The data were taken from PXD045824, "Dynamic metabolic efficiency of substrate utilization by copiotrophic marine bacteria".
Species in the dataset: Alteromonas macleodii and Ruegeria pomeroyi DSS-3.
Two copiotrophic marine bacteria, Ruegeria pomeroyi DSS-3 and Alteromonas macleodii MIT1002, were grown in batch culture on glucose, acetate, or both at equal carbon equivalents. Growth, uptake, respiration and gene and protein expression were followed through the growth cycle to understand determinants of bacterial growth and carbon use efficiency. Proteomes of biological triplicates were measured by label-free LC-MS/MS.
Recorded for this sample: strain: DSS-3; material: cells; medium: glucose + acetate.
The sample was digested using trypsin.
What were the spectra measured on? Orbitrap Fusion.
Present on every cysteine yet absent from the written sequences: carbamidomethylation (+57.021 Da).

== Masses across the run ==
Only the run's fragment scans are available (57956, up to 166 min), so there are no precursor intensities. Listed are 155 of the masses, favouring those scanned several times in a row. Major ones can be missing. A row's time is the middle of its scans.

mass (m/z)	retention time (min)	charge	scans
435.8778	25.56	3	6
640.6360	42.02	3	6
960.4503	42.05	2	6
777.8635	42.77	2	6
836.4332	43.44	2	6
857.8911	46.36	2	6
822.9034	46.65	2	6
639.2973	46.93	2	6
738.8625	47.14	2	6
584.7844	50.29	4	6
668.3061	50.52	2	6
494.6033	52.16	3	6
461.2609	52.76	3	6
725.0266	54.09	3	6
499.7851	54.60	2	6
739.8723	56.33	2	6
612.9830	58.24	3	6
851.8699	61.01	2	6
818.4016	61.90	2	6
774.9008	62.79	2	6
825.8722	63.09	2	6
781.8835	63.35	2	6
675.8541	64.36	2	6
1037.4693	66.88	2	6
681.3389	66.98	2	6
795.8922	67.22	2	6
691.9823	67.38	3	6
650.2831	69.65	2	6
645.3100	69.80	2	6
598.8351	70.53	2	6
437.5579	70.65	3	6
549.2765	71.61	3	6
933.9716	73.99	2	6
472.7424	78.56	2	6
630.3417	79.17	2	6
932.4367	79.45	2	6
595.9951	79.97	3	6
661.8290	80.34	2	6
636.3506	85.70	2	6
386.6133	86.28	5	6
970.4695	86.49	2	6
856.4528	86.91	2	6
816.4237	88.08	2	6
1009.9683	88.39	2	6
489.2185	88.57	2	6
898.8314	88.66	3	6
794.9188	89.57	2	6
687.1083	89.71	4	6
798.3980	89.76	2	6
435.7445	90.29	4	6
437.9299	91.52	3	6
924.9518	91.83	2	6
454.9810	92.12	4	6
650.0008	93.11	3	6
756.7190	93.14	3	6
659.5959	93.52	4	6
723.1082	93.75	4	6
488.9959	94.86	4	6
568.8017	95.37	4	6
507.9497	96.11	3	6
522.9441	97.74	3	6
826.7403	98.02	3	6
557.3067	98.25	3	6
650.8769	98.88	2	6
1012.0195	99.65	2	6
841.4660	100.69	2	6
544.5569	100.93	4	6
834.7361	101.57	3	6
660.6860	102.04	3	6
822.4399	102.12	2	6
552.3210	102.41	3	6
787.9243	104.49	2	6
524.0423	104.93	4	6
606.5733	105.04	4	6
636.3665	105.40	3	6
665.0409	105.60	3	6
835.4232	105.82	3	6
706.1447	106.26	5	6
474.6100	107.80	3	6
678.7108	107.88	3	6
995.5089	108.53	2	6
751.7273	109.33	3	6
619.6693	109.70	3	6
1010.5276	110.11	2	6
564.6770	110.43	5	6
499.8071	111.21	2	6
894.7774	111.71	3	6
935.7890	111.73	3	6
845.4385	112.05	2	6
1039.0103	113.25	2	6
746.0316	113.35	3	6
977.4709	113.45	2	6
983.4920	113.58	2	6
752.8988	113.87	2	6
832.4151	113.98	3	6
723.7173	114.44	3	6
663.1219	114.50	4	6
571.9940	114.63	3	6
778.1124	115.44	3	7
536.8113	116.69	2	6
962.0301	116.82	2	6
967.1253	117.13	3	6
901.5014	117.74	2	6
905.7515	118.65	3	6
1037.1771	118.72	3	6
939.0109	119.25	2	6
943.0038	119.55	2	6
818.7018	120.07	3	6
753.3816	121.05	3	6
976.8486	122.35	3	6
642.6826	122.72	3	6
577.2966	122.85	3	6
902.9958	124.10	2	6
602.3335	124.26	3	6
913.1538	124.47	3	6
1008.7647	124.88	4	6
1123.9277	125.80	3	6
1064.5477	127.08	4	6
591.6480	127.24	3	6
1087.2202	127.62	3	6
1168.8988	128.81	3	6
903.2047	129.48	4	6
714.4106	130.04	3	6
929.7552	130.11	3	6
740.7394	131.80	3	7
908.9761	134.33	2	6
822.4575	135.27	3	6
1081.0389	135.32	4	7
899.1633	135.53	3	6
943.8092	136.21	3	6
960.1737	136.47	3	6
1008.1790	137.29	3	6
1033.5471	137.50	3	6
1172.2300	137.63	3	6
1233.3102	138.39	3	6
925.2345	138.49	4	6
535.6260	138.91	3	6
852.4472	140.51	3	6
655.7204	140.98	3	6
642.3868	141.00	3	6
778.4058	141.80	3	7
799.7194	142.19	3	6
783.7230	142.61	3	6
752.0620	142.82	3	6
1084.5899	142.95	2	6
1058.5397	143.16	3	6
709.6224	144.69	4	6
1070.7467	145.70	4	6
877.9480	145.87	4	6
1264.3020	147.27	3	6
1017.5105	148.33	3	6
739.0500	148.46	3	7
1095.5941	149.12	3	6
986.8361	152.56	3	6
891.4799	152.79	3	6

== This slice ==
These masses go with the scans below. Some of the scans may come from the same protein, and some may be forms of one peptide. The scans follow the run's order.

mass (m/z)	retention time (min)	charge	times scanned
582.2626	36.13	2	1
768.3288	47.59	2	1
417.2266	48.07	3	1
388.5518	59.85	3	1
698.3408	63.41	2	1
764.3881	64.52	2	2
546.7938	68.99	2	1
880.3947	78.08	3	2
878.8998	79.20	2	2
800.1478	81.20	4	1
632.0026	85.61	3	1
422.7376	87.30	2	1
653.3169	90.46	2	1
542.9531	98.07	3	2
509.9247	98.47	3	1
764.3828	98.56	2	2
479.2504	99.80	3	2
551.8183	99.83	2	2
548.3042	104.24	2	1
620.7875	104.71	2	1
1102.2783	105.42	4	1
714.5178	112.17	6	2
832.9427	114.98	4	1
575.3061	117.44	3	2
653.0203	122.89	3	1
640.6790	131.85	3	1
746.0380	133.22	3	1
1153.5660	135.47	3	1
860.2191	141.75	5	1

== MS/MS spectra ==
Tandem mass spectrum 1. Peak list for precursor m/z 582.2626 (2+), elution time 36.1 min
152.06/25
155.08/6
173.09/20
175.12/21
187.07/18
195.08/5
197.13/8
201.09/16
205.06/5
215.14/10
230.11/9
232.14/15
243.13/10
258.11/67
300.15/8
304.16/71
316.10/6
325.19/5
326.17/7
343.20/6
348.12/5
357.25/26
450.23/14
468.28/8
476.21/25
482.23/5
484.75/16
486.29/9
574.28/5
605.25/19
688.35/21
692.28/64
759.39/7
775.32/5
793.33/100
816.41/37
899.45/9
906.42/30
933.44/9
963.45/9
Assignment: AGELTSEGDER, probability 98%
Source protein: Methyltransferase (SPO0641, Q5LVQ9)
Peaks accounted for: y1 at 175.12 | internal-GE at 187.07 | internal-LT-H2O at 197.13 | internal-LT at 215.14 | a3 at 230.11 | internal-EL at 243.13 | b3 at 258.11 | internal-GEL at 300.15 | y2 at 304.16 | y4 at 476.21 | y5 at 605.25 | y6 at 692.28 | y7-H2O at 775.32 | y7 at 793.33 | y8 at 906.42

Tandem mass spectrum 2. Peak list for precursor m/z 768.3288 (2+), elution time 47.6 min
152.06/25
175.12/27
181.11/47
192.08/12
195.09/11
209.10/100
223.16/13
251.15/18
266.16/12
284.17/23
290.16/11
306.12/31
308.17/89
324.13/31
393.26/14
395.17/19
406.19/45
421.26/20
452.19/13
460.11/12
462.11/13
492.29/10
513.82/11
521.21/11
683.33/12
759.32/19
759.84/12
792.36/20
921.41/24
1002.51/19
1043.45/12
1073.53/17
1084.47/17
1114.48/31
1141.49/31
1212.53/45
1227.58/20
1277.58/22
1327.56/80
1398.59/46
Assignment: HADAGYETAVDCAR, probability 99%
Source protein: Urocanate hydratase (hutU, Q5LRD6)
Peaks accounted for: y1 at 175.12 | a2 at 181.11 | b2 at 209.10 | b3-H2O at 306.12 | b3 at 324.13 | b4 at 395.17 | y3 at 406.19 | b5 at 452.19 | y4 at 521.21 | p-H2O 2+ at 759.32 | y7 at 792.36 | y8 at 921.41 | y9 at 1084.47 | y10 at 1141.49 | y11 at 1212.53 | y12 at 1327.56 | y13 at 1398.59
Probable co-eluting peptide: LGHLANEENSWHK/2 at m/z 767.87, with y2 at 284.17 | b3 at 308.17 | b4 at 421.26 | b5 at 492.29 | y8 at 1043.45 | y9 at 1114.48 | y10 at 1227.58

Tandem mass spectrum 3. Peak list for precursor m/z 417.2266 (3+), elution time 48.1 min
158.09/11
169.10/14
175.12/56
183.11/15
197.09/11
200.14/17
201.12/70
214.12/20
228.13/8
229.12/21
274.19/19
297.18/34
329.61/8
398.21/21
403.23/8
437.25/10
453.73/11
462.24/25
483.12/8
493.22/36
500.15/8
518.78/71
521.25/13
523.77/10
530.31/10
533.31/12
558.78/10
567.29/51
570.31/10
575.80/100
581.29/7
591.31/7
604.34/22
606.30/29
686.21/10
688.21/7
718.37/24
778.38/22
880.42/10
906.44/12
Assignment: VNLQSDRYVR, probability 99%
Source protein: Transcriptional regulator, GntR family (SPOA0261, Q5LKW8)
Peaks accounted for: y1-NH3 at 158.09 | y1 at 175.12 | b2-NH3 at 197.09 | internal-NL-CO at 200.14 | b2 at 214.12 | internal-NL at 228.13 | y2 at 274.19 | y4 2+ at 297.18 | y6 2+ at 398.21 | y3 at 437.25 | y7-NH3 2+ at 453.73 | y7 2+ at 462.24 | y8 2+ at 518.78 | y9-NH3 2+ at 567.29 | y9 2+ at 575.80 | y6-NH3 at 778.38 | y7-NH3 at 906.44

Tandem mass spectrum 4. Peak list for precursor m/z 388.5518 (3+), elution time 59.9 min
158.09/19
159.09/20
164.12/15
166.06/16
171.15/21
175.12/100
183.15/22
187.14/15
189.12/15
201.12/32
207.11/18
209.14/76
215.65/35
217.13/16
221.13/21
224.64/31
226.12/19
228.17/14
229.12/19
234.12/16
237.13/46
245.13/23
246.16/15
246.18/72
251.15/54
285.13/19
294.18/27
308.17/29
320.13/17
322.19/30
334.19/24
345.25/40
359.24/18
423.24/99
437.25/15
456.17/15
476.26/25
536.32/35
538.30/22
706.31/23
Assignment: LHGPADDLVVK, probability 99%
Source protein: Aminoglycoside phosphotransferase domain-containing protein (SPO3464, Q5LMU8)
Peaks accounted for: internal-GPA at 226.12 | y2-H2O at 228.17 | y2 at 246.18 | b2 at 251.15 | b3 at 308.17 | y3 at 345.25 | b5 at 476.26 | b7 at 706.31

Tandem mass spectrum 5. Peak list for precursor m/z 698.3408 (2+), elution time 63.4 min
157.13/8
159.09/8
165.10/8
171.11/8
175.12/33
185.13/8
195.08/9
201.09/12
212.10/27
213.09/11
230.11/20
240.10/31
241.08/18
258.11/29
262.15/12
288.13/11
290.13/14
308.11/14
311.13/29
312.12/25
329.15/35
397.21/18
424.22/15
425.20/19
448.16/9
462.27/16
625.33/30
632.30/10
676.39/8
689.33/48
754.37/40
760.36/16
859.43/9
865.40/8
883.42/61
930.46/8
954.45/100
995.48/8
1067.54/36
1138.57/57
Assignment: QEALAEEYTVSR, probability 99%
Source protein: Transcriptional regulator, GntR family (SPOA0261, Q5LKW8)
Peaks accounted for: internal-AL-CO at 157.13 | y1 at 175.12 | internal-AL at 185.13 | internal-EA at 201.09 | a2 at 230.11 | b2-H2O at 240.10 | b2-NH3 at 241.08 | b2 at 258.11 | y2 at 262.15 | b3-H2O at 311.13 | b3-NH3 at 312.12 | b3 at 329.15 | b4-H2O at 424.22 | b4-NH3 at 425.20 | y4 at 462.27 | y5 at 625.33 | p-H2O 2+ at 689.33 | y6 at 754.37 | y7-H2O at 865.40 | y7 at 883.42 | y8 at 954.45 | y9 at 1067.54 | y10 at 1138.57

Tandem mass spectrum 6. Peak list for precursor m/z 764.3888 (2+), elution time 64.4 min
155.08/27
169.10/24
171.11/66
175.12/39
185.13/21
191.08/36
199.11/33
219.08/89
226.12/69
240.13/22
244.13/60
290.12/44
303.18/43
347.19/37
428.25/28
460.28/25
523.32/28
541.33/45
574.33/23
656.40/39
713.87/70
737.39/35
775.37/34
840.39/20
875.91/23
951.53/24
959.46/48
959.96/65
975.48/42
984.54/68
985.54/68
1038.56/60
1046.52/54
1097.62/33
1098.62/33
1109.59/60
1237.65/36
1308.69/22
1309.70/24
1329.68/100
Assignment: TPPSVASIATQGDGAR, probability 90%
Source protein: Methyltransferase (SPO0641, Q5LVQ9)
Peaks accounted for: a2 at 171.11 | y1 at 175.12 | b2 at 199.11 | y3 at 303.18 | y15 2+ at 713.87 | y8 at 775.37 | y10 at 975.48 | y11 at 1046.52 | y14 at 1329.68
Probable co-eluting peptide: IADKLGAEAPVIAEK/2 at m/z 762.93, with b2 at 185.13 | y3 at 347.19 | b4 at 428.25 | y4 at 460.28 | b5 at 541.33 | y6 at 656.40 | y10 at 984.54 | y11 at 1097.62

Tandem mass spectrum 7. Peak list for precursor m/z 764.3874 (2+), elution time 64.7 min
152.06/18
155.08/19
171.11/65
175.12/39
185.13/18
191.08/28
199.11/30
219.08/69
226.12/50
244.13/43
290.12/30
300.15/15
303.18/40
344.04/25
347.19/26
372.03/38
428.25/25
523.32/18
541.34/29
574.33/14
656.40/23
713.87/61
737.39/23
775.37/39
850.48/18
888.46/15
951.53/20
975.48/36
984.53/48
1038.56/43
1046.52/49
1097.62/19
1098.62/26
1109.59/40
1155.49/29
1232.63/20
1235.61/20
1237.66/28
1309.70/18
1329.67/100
Same precursor as scan 6 and at about the same time. The peaks in common include that scan's b2, y1, y3, y8, y10, y11, y14 and y15 2+.
Assignment: TPPSVASIATQGDGAR, probability 90%
Source protein: Methyltransferase (SPO0641, Q5LVQ9)
Peaks accounted for: a2 at 171.11 | y1 at 175.12 | b2 at 199.11 | y3 at 303.18 | y15 2+ at 713.87 | y8 at 775.37 | y9 at 888.46 | y10 at 975.48 | y11 at 1046.52 | y13 at 1232.63 | y14 at 1329.67
Probable co-eluting peptide: IADKLGAEAPVIAEK/2 at m/z 762.93, with b2 at 185.13 | b3 at 300.15 | y3 at 347.19 | b4 at 428.25 | b5 at 541.34 | y6 at 656.40 | y10 at 984.53 | y11 at 1097.62

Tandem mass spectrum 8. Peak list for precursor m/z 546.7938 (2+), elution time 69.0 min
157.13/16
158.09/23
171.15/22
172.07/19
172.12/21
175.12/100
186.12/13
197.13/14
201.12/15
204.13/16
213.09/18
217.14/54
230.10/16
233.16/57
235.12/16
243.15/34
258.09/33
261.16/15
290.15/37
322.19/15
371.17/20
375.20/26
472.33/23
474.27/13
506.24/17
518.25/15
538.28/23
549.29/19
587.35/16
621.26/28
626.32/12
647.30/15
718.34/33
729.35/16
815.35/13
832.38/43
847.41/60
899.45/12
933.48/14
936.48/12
Assignment: RSFDDLIAR, probability 99%
Source protein: Cyclic nucleotide-binding protein (SPO1615, Q5LSZ9)
Peaks accounted for: y1-NH3 at 158.09 | y1 at 175.12 | y4 at 472.33 | b4 at 506.24 | p-NH3 2+ at 538.28 | y5 at 587.35 | b5 at 621.26 | y8 at 936.48

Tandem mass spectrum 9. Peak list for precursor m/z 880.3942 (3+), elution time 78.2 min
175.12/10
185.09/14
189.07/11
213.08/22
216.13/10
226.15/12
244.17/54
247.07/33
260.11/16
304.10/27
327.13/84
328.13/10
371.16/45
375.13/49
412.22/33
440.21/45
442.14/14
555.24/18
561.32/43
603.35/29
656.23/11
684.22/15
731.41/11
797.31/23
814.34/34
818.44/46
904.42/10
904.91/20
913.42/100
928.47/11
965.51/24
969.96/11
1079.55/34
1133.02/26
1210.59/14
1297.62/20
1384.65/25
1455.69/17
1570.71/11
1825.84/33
Assignment: AGMDPDNLPSADASSMNFSQGSSKPK, probability 99%
Source protein: Uncharacterized protein (SPO1964, Q5LS06)
Peaks accounted for: internal-SK at 216.13 | y2 at 244.17 | internal-MD at 247.07 | b3 at 260.11 | internal-GMD at 304.10 | internal-PDN at 327.13 | internal-PSAD at 371.16 | b4 at 375.13 | internal-NLPS at 412.22 | internal-PDNL at 440.21 | y6 at 603.35 | b7-NH3 at 684.22 | y7 at 731.41 | b8-NH3 at 797.31 | b8 at 814.34 | y8 at 818.44 | y18-H2O 2+ at 904.42 | y18-NH3 2+ at 904.91 | y18 2+ at 913.42 | y9 at 965.51 | y19 2+ at 969.96 | y10 at 1079.55 | y22 2+ at 1133.02 | y11 at 1210.59 | y12 at 1297.62 | y13 at 1384.65 | y14 at 1455.69 | y15 at 1570.71 | y18 at 1825.84

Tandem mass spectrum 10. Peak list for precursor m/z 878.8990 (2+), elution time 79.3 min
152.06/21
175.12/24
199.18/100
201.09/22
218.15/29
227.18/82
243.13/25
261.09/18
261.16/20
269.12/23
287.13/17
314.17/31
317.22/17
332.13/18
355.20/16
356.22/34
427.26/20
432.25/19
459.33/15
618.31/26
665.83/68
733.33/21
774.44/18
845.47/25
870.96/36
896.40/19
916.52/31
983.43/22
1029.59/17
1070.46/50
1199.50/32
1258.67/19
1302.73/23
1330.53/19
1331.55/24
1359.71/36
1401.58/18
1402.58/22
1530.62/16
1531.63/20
Assignment: ILEAMESSYDADDVAK, probability 99%
Source protein: Transcriptional regulator, GntR family (SPOA0261, Q5LKW8)
Peaks accounted for: a2 at 199.18 | internal-EA at 201.09 | y2 at 218.15 | b2 at 227.18 | internal-LE at 243.13 | internal-ME at 261.09 | internal-LEA at 314.17 | y3 at 317.22 | internal-EAM at 332.13 | b3 at 356.22 | b4 at 427.26 | y4 at 432.25 | y6 at 618.31 | y7 at 733.33 | y8 at 896.40 | y9 at 983.43 | y10 at 1070.46 | y11 at 1199.50 | y12 at 1330.53 | y13 at 1401.58 | y13 isotope at 1402.58 | y14 at 1530.62 | y14 isotope at 1531.63

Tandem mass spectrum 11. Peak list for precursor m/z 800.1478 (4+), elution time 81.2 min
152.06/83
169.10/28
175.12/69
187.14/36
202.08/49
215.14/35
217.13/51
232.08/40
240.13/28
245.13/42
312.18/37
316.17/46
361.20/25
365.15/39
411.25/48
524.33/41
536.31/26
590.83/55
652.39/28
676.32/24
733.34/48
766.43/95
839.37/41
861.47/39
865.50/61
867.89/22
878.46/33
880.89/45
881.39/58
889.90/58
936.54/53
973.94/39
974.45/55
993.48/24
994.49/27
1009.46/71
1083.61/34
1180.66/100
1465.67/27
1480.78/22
Assignment: ITEELDRHNQDNPDTPAAPFAVNQIVHR, probability 99%
Source protein: Uncharacterized protein (SPO1964, Q5LS06)
Peaks accounted for: internal-PA at 169.10 | y1 at 175.12 | a2 at 187.14 | b2 at 215.14 | internal-PF-CO at 217.13 | internal-PAA at 240.13 | internal-PF at 245.13 | y2 at 312.18 | internal-APF at 316.17 | y3 at 411.25 | y4 at 524.33 | y10 2+ at 590.83 | y5 at 652.39 | b11 2+ at 676.32 | b12 2+ at 733.34 | y6 at 766.43 | b14 2+ at 839.37 | y7 at 865.50 | b15-H2O 2+ at 880.89 | b15-NH3 2+ at 881.39 | b15 2+ at 889.90 | y8 at 936.54 | b17 2+ at 973.94 | b17 2+ isotope at 974.45 | b8 at 994.49 | b18 2+ at 1009.46 | y9 at 1083.61 | y10 at 1180.66 | b12 at 1465.67

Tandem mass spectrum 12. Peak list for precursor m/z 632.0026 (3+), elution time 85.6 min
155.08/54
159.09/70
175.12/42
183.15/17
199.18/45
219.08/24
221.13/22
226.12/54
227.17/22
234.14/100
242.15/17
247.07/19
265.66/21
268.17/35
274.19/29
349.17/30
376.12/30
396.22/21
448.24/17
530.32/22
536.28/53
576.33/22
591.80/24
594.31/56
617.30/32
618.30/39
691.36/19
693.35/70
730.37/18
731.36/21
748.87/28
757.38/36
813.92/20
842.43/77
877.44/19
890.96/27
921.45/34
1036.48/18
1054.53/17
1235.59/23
Assignment: LPGLQWQPTEVDAQRR, probability 99%
Source protein: Methyltransferase (SPO0641, Q5LVQ9)
Peaks accounted for: internal-PG at 155.08 | imm W at 159.09 | y1 at 175.12 | a2 at 183.15 | internal-QP at 226.12 | internal-LQ at 242.15 | y4 2+ at 265.66 | b3 at 268.17 | internal-PGLQ at 396.22 | y4 at 530.32 | y9 2+ at 536.28 | y10-NH3 2+ at 591.80 | y15 3+ at 594.31 | y11 2+ at 693.35 | y12-NH3 2+ at 748.87 | y12 2+ at 757.38 | y13 2+ at 813.92 | y14 2+ at 842.43 | y15 2+ at 890.96 | y9-NH3 at 1054.53

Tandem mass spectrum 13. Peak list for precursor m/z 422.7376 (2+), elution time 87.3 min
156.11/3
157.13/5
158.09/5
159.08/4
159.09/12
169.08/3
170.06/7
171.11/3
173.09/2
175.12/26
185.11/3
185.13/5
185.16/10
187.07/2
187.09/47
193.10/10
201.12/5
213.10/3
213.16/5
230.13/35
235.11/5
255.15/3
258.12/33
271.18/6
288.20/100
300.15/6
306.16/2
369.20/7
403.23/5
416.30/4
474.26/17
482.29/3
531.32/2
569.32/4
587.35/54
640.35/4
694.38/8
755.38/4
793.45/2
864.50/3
Assignment: AWLADLR, probability 99%
Source protein: RES domain-containing protein (SPO0902, Q5LV00)
Peaks accounted for: internal-LA-CO at 157.13 | y1-NH3 at 158.09 | internal-AD-CO at 159.08 | imm W at 159.09 | y1 at 175.12 | internal-LA at 185.13 | internal-AD at 187.07 | a2 at 230.13 | b2 at 258.12 | y2-NH3 at 271.18 | y2 at 288.20 | internal-LAD at 300.15 | y3 at 403.23 | y4 at 474.26 | y5 at 587.35

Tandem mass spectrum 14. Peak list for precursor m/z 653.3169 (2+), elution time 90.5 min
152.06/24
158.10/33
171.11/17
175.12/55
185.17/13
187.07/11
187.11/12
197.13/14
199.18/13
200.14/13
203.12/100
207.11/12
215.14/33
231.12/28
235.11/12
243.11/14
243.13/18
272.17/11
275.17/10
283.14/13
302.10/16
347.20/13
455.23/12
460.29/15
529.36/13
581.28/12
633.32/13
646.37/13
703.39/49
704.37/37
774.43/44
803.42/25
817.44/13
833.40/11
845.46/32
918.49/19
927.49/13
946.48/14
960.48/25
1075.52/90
Assignment: MVDDAAGWLATR, probability 99%
Source protein: Pyrroline-5-carboxylate reductase, putative (SPO0165, Q5LWV6)
Peaks accounted for: y1 at 175.12 | internal-DA at 187.07 | a2 at 203.12 | b2 at 231.12 | internal-DDA at 302.10 | y3 at 347.20 | y4 at 460.29 | y5 at 646.37 | y6 at 703.39 | y7 at 774.43 | y8 at 845.46 | y9 at 960.48 | y10 at 1075.52

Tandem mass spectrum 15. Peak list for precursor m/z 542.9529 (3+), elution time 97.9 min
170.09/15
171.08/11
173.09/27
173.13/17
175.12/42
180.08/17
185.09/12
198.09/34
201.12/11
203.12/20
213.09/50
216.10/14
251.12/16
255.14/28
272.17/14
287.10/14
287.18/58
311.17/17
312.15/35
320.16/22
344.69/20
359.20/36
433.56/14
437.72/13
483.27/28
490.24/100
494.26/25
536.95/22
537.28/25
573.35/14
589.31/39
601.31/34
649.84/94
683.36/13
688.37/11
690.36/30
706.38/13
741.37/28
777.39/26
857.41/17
Assignment: QSLPDVIADDIRER, probability 99%
Source protein: Transcriptional regulator, GntR family (SPOA0261, Q5LKW8)
Peaks accounted for: internal-SL-CO at 173.13 | y1 at 175.12 | internal-PD-CO at 185.09 | b2-H2O at 198.09 | internal-SL at 201.12 | internal-PD at 213.09 | b2 at 216.10 | y4 2+ at 287.18 | b3-H2O at 311.17 | b3-NH3 at 312.15 | y5 2+ at 344.69 | y11 3+ at 433.56 | y7 2+ at 437.72 | y8 2+ at 494.26 | p-H2O 3+ at 536.95 | p-H2O 3+ isotope at 537.28 | y4 at 573.35 | y10 2+ at 601.31 | y11 2+ at 649.84 | y5 at 688.37 | y12 2+ at 706.38 | y7-NH3 at 857.41
Probable co-eluting peptide: TAFMNGDLSTVMSPR/3 at m/z 542.93, with b2 at 173.09 | y2 at 272.17 | b3 at 320.16 | y3 at 359.20 | y4 at 490.24 | y5 at 589.31 | y6 at 690.36 | y7 at 777.39

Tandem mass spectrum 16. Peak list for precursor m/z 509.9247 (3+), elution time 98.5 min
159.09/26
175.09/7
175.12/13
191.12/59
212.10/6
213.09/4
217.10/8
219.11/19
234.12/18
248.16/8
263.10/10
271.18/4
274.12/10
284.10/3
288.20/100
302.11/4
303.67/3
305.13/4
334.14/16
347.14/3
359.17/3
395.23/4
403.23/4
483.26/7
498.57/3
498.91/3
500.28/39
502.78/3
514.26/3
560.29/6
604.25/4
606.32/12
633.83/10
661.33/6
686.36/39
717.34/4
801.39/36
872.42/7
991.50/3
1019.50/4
Assignment: NFFDRIEPNFTK, probability 90%
Source protein: Na(+)-translocating NADH-quinone reductase subunit B (nqrB, Q5LLJ0)
Peaks accounted for: a2 at 234.12 | y2 at 248.16 | y5 2+ at 303.67 | y3 at 395.23 | y8 2+ at 502.78 | y9 2+ at 560.29 | y5 at 606.32 | y10 2+ at 633.83 | a8 at 991.50 | b8 at 1019.50
Probable co-eluting peptide: AFDWPDIR/2 at m/z 510.25, with y1 at 175.12 | b2 at 219.11 | y2 at 288.20 | b3 at 334.14 | y3 at 403.23 | y4 at 500.28 | y5 at 686.36 | y6 at 801.39

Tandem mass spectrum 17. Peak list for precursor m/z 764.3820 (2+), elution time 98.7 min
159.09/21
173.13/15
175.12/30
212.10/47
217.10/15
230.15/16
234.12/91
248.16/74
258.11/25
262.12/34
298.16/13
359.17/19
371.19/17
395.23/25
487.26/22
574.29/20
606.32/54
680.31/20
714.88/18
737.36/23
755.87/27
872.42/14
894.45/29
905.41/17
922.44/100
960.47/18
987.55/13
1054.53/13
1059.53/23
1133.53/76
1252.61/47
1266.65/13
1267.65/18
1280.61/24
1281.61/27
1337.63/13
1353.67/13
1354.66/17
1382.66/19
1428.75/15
Same neutral mass as scan 16, in a different charge state and at about the same time. The peaks in common include scan 16's y2, y3 and y5.
Assignment: NFFDRIEPNFTK, probability 90%
Source protein: Na(+)-translocating NADH-quinone reductase subunit B (nqrB, Q5LLJ0)
Peaks accounted for: internal-PN at 212.10 | y2-H2O at 230.15 | a2 at 234.12 | y2 at 248.16 | b2 at 262.12 | internal-PNF at 359.17 | y3 at 395.23 | y5 at 606.32 | b5 at 680.31 | p-NH3 2+ at 755.87 | a7 at 894.45 | b7-NH3 at 905.41 | b7 at 922.44 | b9 at 1133.53 | a10 at 1252.61 | y10 at 1266.65 | y10 isotope at 1267.65 | b10 at 1280.61 | b10 isotope at 1281.61

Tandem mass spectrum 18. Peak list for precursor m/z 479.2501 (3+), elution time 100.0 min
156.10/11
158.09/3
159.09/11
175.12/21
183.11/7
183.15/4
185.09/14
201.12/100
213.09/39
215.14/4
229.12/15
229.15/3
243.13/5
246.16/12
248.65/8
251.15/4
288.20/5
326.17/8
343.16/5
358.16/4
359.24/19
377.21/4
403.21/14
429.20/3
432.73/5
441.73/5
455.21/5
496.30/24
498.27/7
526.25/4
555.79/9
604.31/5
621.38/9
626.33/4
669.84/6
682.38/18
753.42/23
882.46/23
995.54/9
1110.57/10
Assignment: DIPDIEAWHIAR, probability 99%
Source protein: Nickel uptake substrate-specific transmembrane region (SPO2058, Q5LRR7)
Peaks accounted for: y1-NH3 at 158.09 | imm W at 159.09 | y1 at 175.12 | internal-PD-CO at 185.09 | a2 at 201.12 | internal-PD at 213.09 | internal-IE-CO at 215.14 | b2 at 229.12 | internal-IE at 243.13 | y2 at 246.16 | y4 2+ at 248.65 | internal-HI at 251.15 | b3 at 326.17 | internal-DIE at 358.16 | y3 at 359.24 | y6 2+ at 377.21 | y10 3+ at 403.21 | internal-DIEA at 429.20 | y7-H2O 2+ at 432.73 | y7 2+ at 441.73 | internal-PDIE at 455.21 | y4 at 496.30 | y8 2+ at 498.27 | internal-PDIEA at 526.25 | y9 2+ at 555.79 | y10 2+ at 604.31 | y5 at 682.38 | y6 at 753.42 | y7 at 882.46 | y8 at 995.54 | y9 at 1110.57

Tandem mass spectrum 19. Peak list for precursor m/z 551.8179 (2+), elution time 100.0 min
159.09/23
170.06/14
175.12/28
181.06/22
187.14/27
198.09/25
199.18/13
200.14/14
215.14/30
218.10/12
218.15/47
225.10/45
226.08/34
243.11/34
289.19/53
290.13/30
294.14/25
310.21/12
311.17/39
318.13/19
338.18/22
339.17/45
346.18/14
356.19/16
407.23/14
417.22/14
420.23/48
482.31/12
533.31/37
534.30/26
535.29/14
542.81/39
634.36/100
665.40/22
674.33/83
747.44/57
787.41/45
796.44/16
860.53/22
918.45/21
Assignment: QNLLTLMAAK, probability 99%
Source protein: Transcriptional regulator, GntR family (SPOA0261, Q5LKW8)
Peaks accounted for: internal-LT-CO at 187.14 | y2-H2O at 200.14 | internal-LT at 215.14 | y2 at 218.15 | b2-H2O at 225.10 | b2-NH3 at 226.08 | b2 at 243.11 | y3 at 289.19 | b3-H2O at 338.18 | b3-NH3 at 339.17 | internal-TLM at 346.18 | b3 at 356.19 | internal-TLMA at 417.22 | y4 at 420.23 | y5 at 533.31 | p-H2O 2+ at 542.81 | y6 at 634.36 | b6-H2O at 665.40 | y7 at 747.44 | b7-H2O at 796.44 | y8 at 860.53

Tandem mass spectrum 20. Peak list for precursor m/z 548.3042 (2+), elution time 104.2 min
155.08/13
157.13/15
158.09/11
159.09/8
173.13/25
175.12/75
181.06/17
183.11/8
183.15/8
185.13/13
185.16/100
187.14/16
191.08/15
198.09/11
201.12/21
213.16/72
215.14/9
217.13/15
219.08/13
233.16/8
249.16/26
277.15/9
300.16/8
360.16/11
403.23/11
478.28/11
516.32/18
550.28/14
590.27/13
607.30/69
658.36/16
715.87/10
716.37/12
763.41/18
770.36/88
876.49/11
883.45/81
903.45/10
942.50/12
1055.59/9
Assignment: LVIYGPFMR, probability 99%
Source protein: Methyltransferase (SPO0641, Q5LVQ9)
Peaks accounted for: internal-GP at 155.08 | y1-NH3 at 158.09 | y1 at 175.12 | a2 at 185.16 | b2 at 213.16 | internal-IY-CO at 249.16 | internal-IY at 277.15 | y4 at 550.28 | y5-NH3 at 590.27 | y5 at 607.30 | y6 at 770.36 | y7 at 883.45
Probable co-eluting peptide: QDPPFDMHYITSTHLLDR/4 at m/z 547.26, with y3 at 403.23 | y4 at 516.32 | y8 at 942.50 | y9 at 1055.59

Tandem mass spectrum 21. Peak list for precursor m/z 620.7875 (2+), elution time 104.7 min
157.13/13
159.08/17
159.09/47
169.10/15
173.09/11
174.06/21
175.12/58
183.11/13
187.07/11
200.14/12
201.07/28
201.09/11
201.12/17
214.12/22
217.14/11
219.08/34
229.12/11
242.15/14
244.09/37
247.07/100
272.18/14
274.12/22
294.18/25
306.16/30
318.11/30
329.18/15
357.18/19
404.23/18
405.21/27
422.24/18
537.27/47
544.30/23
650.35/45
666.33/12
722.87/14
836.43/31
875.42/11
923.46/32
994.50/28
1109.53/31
Assignment: MDASWIDQFK, probability 99%
Source protein: Cyclic nucleotide-binding protein (SPO1615, Q5LSZ9)
Peaks accounted for: internal-AS at 159.08 | imm W at 159.09 | internal-DA at 187.07 | internal-ID-CO at 201.12 | a2 at 219.08 | internal-ID at 229.12 | internal-DQ at 244.09 | b2 at 247.07 | y2 at 294.18 | b3 at 318.11 | internal-IDQ at 357.18 | y3-H2O at 404.23 | y3-NH3 at 405.21 | y3 at 422.24 | y4 at 537.27 | y5 at 650.35 | y6 at 836.43 | y7 at 923.46 | y8 at 994.50 | y9 at 1109.53

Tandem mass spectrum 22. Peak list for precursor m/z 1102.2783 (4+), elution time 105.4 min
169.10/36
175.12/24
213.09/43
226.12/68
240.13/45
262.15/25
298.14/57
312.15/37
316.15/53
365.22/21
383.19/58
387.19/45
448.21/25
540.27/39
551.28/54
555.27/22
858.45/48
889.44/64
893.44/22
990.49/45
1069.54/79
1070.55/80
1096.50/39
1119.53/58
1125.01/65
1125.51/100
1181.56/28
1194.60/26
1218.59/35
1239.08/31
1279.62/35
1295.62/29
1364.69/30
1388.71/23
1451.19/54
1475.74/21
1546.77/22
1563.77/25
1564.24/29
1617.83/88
Assignment: none found

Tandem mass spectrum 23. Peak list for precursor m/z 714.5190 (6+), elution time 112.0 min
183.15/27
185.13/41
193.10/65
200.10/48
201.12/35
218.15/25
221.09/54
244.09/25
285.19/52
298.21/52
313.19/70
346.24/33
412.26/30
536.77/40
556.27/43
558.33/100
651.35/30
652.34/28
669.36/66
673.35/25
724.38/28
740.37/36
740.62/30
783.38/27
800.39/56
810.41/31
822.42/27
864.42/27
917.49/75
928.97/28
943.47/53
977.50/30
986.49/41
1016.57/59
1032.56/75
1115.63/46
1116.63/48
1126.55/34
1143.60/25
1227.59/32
Assignment: unassigned

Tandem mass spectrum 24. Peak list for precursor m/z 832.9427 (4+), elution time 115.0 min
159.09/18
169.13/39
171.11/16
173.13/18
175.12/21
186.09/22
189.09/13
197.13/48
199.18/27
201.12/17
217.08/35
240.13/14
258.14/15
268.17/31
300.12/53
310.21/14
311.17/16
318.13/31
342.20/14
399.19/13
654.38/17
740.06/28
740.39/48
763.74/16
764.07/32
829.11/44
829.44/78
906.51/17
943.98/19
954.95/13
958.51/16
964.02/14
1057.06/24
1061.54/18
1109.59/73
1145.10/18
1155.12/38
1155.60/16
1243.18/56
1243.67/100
Assignment: TDTVGIASVPVAPGHDYLLDAVVLRPAPEAER, probability 90%
Source protein: Nickel uptake substrate-specific transmembrane region (SPO2058, Q5LRR7)
Peaks accounted for: y1 at 175.12 | a2 at 189.09 | b2 at 217.08 | internal-TVG-H2O at 240.13 | internal-TVG at 258.14 | internal-PVA at 268.17 | b3-H2O at 300.12 | b3 at 318.13 | internal-LLD at 342.20 | b4-H2O at 399.19 | y12 2+ at 654.38 | y20 3+ at 740.06 | y20 3+ isotope at 740.39 | y21 3+ at 763.74 | y21 3+ isotope at 764.07 | y23 3+ at 829.11 | y23 3+ isotope at 829.44 | y16 2+ at 906.51 | y17 2+ at 964.02 | y20 2+ at 1109.59 | y21 2+ at 1145.10

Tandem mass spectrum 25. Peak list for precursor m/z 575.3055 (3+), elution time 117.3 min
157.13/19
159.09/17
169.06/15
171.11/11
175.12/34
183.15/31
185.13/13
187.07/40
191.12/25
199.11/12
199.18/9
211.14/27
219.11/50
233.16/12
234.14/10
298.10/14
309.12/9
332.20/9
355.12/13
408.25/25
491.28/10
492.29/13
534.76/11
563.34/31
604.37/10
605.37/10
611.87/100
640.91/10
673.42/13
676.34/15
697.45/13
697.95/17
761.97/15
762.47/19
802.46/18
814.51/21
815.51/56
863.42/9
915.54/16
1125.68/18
Assignment: EGEGEPPLLEAWLKR, probability 99%
Source protein: Uncharacterized protein (SPO1964, Q5LS06)
Peaks accounted for: imm W at 159.09 | b2-H2O at 169.06 | y1 at 175.12 | internal-PL-CO at 183.15 | b2 at 187.07 | internal-PL at 211.14 | b3-H2O at 298.10 | b4-H2O at 355.12 | y9 2+ at 563.34 | y10 2+ at 611.87 | y5 at 673.42 | y6 at 802.46 | y7 at 915.54 | y9 at 1125.68

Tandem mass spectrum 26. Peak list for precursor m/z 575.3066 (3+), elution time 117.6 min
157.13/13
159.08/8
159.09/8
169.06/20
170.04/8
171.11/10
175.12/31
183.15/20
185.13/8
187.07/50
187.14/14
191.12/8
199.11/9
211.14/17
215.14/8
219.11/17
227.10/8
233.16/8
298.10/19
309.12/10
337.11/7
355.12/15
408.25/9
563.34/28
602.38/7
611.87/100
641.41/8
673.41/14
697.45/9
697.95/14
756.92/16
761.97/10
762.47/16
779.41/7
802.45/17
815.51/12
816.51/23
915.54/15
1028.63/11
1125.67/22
The same precursor as scan 25 and at about the same time. Shared peaks include scan 25's b2, y1, y5, y6, y7, y9, y9 2+ and y10 2+.
Assignment: EGEGEPPLLEAWLKR, probability 99%
Source protein: Uncharacterized protein (SPO1964, Q5LS06)
Peaks accounted for: a2 at 159.08 | imm W at 159.09 | b2-H2O at 169.06 | y1 at 175.12 | internal-PL-CO at 183.15 | b2 at 187.07 | internal-EP-CO at 199.11 | internal-PL at 211.14 | internal-EP at 227.10 | b3-H2O at 298.10 | b4-H2O at 355.12 | y9 2+ at 563.34 | y4 at 602.38 | y10 2+ at 611.87 | y5 at 673.41 | y6 at 802.45 | y7 at 915.54 | y8 at 1028.63 | y9 at 1125.67

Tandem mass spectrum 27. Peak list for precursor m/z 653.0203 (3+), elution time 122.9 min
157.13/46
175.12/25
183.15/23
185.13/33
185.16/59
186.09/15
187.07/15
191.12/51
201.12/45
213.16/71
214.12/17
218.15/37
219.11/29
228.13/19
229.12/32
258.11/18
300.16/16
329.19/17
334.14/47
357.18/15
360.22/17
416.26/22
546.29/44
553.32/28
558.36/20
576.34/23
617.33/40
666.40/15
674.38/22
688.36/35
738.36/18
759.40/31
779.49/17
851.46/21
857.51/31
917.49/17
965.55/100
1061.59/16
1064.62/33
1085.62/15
Assignment: ALGDVTVLAAGASAAAAGEAAAK at M+1, probability 90%
Source protein: Electron transfer flavoprotein subunit alpha (etfA, Q5LVI2)
Peaks accounted for: a2 at 157.13 | b2 at 185.13 | y2-NH3 at 201.12 | internal-AAA at 214.12 | y2 at 218.15 | internal-AGE at 258.11 | b4 at 357.18 | y4 at 360.22 | y6 at 546.29 | y7 at 617.33 | y8 at 688.36 | y9 at 759.40
Probable co-eluting peptide: VLVNAGGPWVGELIHGALR/3 at m/z 653.37, with y1 at 175.12 | b2 at 213.16 | y4 at 416.26 | y5 at 553.32 | y6 at 666.40 | y7 at 779.49 | y9 at 965.55 | y10 at 1064.62

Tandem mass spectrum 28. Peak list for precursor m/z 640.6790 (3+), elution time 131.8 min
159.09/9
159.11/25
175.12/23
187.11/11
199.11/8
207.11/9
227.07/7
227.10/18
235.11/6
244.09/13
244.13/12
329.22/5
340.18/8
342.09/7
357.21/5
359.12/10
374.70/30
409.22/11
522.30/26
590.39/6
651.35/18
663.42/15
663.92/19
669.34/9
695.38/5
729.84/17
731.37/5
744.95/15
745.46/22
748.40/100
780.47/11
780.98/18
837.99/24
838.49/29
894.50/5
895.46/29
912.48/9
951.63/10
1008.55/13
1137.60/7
Assignment: SVGLLGNAAEIFPEIYAR, probability 99%
Source protein: Urocanate hydratase (hutU, Q5LRD6)
Peaks accounted for: a2 at 159.11 | y1 at 175.12 | b2 at 187.11 | internal-PE-CO at 199.11 | internal-YA-CO at 207.11 | internal-PE at 227.10 | internal-YA at 235.11 | b3 at 244.13 | a4 at 329.22 | internal-PEI at 340.18 | b4 at 357.21 | y6 2+ at 374.70 | y3 at 409.22 | y4 at 522.30 | y5 at 651.35 | b8-NH3 at 695.38 | y6-NH3 at 731.37 | y6 at 748.40 | y7 at 895.46 | b10 at 912.48 | y8 at 1008.55 | y9 at 1137.60

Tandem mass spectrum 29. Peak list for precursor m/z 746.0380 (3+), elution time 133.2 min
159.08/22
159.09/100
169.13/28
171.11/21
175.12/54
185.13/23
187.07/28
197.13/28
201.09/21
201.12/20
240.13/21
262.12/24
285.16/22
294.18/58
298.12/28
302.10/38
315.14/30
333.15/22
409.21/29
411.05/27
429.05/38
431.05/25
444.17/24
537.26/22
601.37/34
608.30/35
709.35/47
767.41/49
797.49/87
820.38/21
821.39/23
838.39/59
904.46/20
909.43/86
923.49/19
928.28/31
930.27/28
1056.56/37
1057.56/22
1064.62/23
Assignment: none found

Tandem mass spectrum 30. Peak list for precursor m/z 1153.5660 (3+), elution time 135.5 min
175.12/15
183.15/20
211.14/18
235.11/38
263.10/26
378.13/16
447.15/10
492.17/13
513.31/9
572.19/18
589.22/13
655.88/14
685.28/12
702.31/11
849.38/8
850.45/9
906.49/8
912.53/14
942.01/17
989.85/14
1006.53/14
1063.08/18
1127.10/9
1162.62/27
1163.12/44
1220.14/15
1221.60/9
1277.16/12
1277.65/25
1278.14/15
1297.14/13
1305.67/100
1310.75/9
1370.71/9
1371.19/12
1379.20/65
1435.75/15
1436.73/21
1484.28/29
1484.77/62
Assignment: DFDNPLFGNDAQLEALCLDRLEGTGLAPQLR, probability 99%
Source protein: Aminoglycoside phosphotransferase domain-containing protein (SPO3464, Q5LMU8)
Peaks accounted for: y1 at 175.12 | internal-PL-CO at 183.15 | internal-PL at 211.14 | a2 at 235.11 | b2 at 263.10 | b3 at 378.13 | b4 at 492.17 | y4 at 513.31 | b5-NH3 at 572.19 | b5 at 589.22 | y12 2+ at 655.88 | b6-NH3 at 685.28 | b6 at 702.31 | b7 at 849.38 | y16 2+ at 906.49 | y9 at 912.53 | y17 2+ at 942.01 | y18 2+ at 1006.53 | y19 2+ at 1063.08 | y20 2+ at 1127.10 | y21 2+ at 1162.62 | y21 2+ isotope at 1163.12 | y22 2+ at 1220.14 | y23 2+ at 1277.16 | y23 2+ isotope at 1277.65 | y24-NH3 2+ at 1297.14 | y24 2+ at 1305.67 | y12 at 1310.75 | y25 2+ at 1379.20 | y26 2+ at 1435.75 | y27 2+ at 1484.28

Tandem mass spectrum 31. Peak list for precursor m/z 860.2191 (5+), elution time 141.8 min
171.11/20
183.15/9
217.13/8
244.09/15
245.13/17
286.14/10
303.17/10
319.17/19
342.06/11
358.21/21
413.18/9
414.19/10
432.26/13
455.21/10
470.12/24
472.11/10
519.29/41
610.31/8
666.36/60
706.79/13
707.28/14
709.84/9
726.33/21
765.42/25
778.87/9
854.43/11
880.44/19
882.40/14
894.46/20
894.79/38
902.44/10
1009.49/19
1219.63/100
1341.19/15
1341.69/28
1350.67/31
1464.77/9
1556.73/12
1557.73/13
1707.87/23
Assignment: no reliable match

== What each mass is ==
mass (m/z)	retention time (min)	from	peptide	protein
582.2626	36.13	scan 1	AGELTSEGDER	Methyltransferase (Q5LVQ9)
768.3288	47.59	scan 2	HADAGYETAVDCAR	hutU
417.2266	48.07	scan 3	VNLQSDRYVR	Transcriptional regulator, GntR family (Q5LKW8)
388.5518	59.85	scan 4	LHGPADDLVVK	Aminoglycoside phosphotransferase domain-containing protein (Q5LMU8)
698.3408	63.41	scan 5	QEALAEEYTVSR	Transcriptional regulator, GntR family (Q5LKW8)
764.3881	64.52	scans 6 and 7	TPPSVASIATQGDGAR	Methyltransferase (Q5LVQ9)
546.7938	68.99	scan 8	RSFDDLIAR	Cyclic nucleotide-binding protein (Q5LSZ9)
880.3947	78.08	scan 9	AGMDPDNLPSADASSMNFSQGSSKPK	Uncharacterized protein (Q5LS06)
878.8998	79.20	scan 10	ILEAMESSYDADDVAK	Transcriptional regulator, GntR family (Q5LKW8)
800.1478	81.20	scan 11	ITEELDRHNQDNPDTPAAPFAVNQIVHR	Uncharacterized protein (Q5LS06)
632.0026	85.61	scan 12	LPGLQWQPTEVDAQRR	Methyltransferase (Q5LVQ9)
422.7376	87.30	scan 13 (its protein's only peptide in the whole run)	AWLADLR	RES domain-containing protein (Q5LV00) (rests on one peptide)
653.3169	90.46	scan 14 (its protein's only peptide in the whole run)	MVDDAAGWLATR	Pyrroline-5-carboxylate reductase, putative (Q5LWV6) (rests on one peptide)
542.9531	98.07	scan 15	QSLPDVIADDIRER	Transcriptional regulator, GntR family (Q5LKW8)
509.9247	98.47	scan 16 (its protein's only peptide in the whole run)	NFFDRIEPNFTK	nqrB (rests on one peptide)
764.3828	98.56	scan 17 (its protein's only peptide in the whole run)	NFFDRIEPNFTK	nqrB (rests on one peptide)
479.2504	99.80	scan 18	DIPDIEAWHIAR	Nickel uptake substrate-specific transmembrane region (Q5LRR7)
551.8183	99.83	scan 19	QNLLTLMAAK	Transcriptional regulator, GntR family (Q5LKW8)
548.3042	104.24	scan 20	LVIYGPFMR	Methyltransferase (Q5LVQ9)
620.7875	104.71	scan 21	MDASWIDQFK	Cyclic nucleotide-binding protein (Q5LSZ9)
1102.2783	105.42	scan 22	not assigned	-
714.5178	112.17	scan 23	not assigned	-
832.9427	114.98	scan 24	TDTVGIASVPVAPGHDYLLDAVVLRPAPEAER	Nickel uptake substrate-specific transmembrane region (Q5LRR7)
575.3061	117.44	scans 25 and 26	EGEGEPPLLEAWLKR	Uncharacterized protein (Q5LS06)
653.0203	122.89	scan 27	ALGDVTVLAAGASAAAAGEAAAK at M+1	etfA
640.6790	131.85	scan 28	SVGLLGNAAEIFPEIYAR	hutU
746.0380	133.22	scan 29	not assigned	-
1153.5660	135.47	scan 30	DFDNPLFGNDAQLEALCLDRLEGTGLAPQLR	Aminoglycoside phosphotransferase domain-containing protein (Q5LMU8)
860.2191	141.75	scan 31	not assigned	-

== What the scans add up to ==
- Scans 1, 6, 7, 12 and 20: 4 peptides of Methyltransferase (SPO0641, Q5LVQ9). These scans cover residues 4-19, 64-79 and 146-165 of its 216 residues.
- Scans 2 and 28: 2 peptides of Urocanate hydratase (hutU, Q5LRD6). These scans cover residues 235-252 and 535-548 of its 560 residues.
- Scans 3, 5, 10, 15 and 19: 5 peptides of Transcriptional regulator, GntR family (SPOA0261, Q5LKW8). These scans cover residues 10-23, 37-48, 115-130, 158-167 and 211-220 of its 226 residues.
- Scans 4 and 30: 2 peptides of Aminoglycoside phosphotransferase domain-containing protein (SPO3464, Q5LMU8). These scans cover residues 42-52 and 57-87 of its 289 residues.
- Scans 8 and 21: 2 peptides of Cyclic nucleotide-binding protein (SPO1615, Q5LSZ9). These scans cover residues 1-10 and 110-118 of its 224 residues.
- Scans 9, 11, 25 and 26: 3 peptides of Uncharacterized protein (SPO1964, Q5LS06). These scans cover residues 54-96 and 263-288 of its 333 residues.
- Scans 18 and 24: 2 peptides of Nickel uptake substrate-specific transmembrane region (SPO2058, Q5LRR7). These scans cover residues 110-121 and 207-238 of its 255 residues.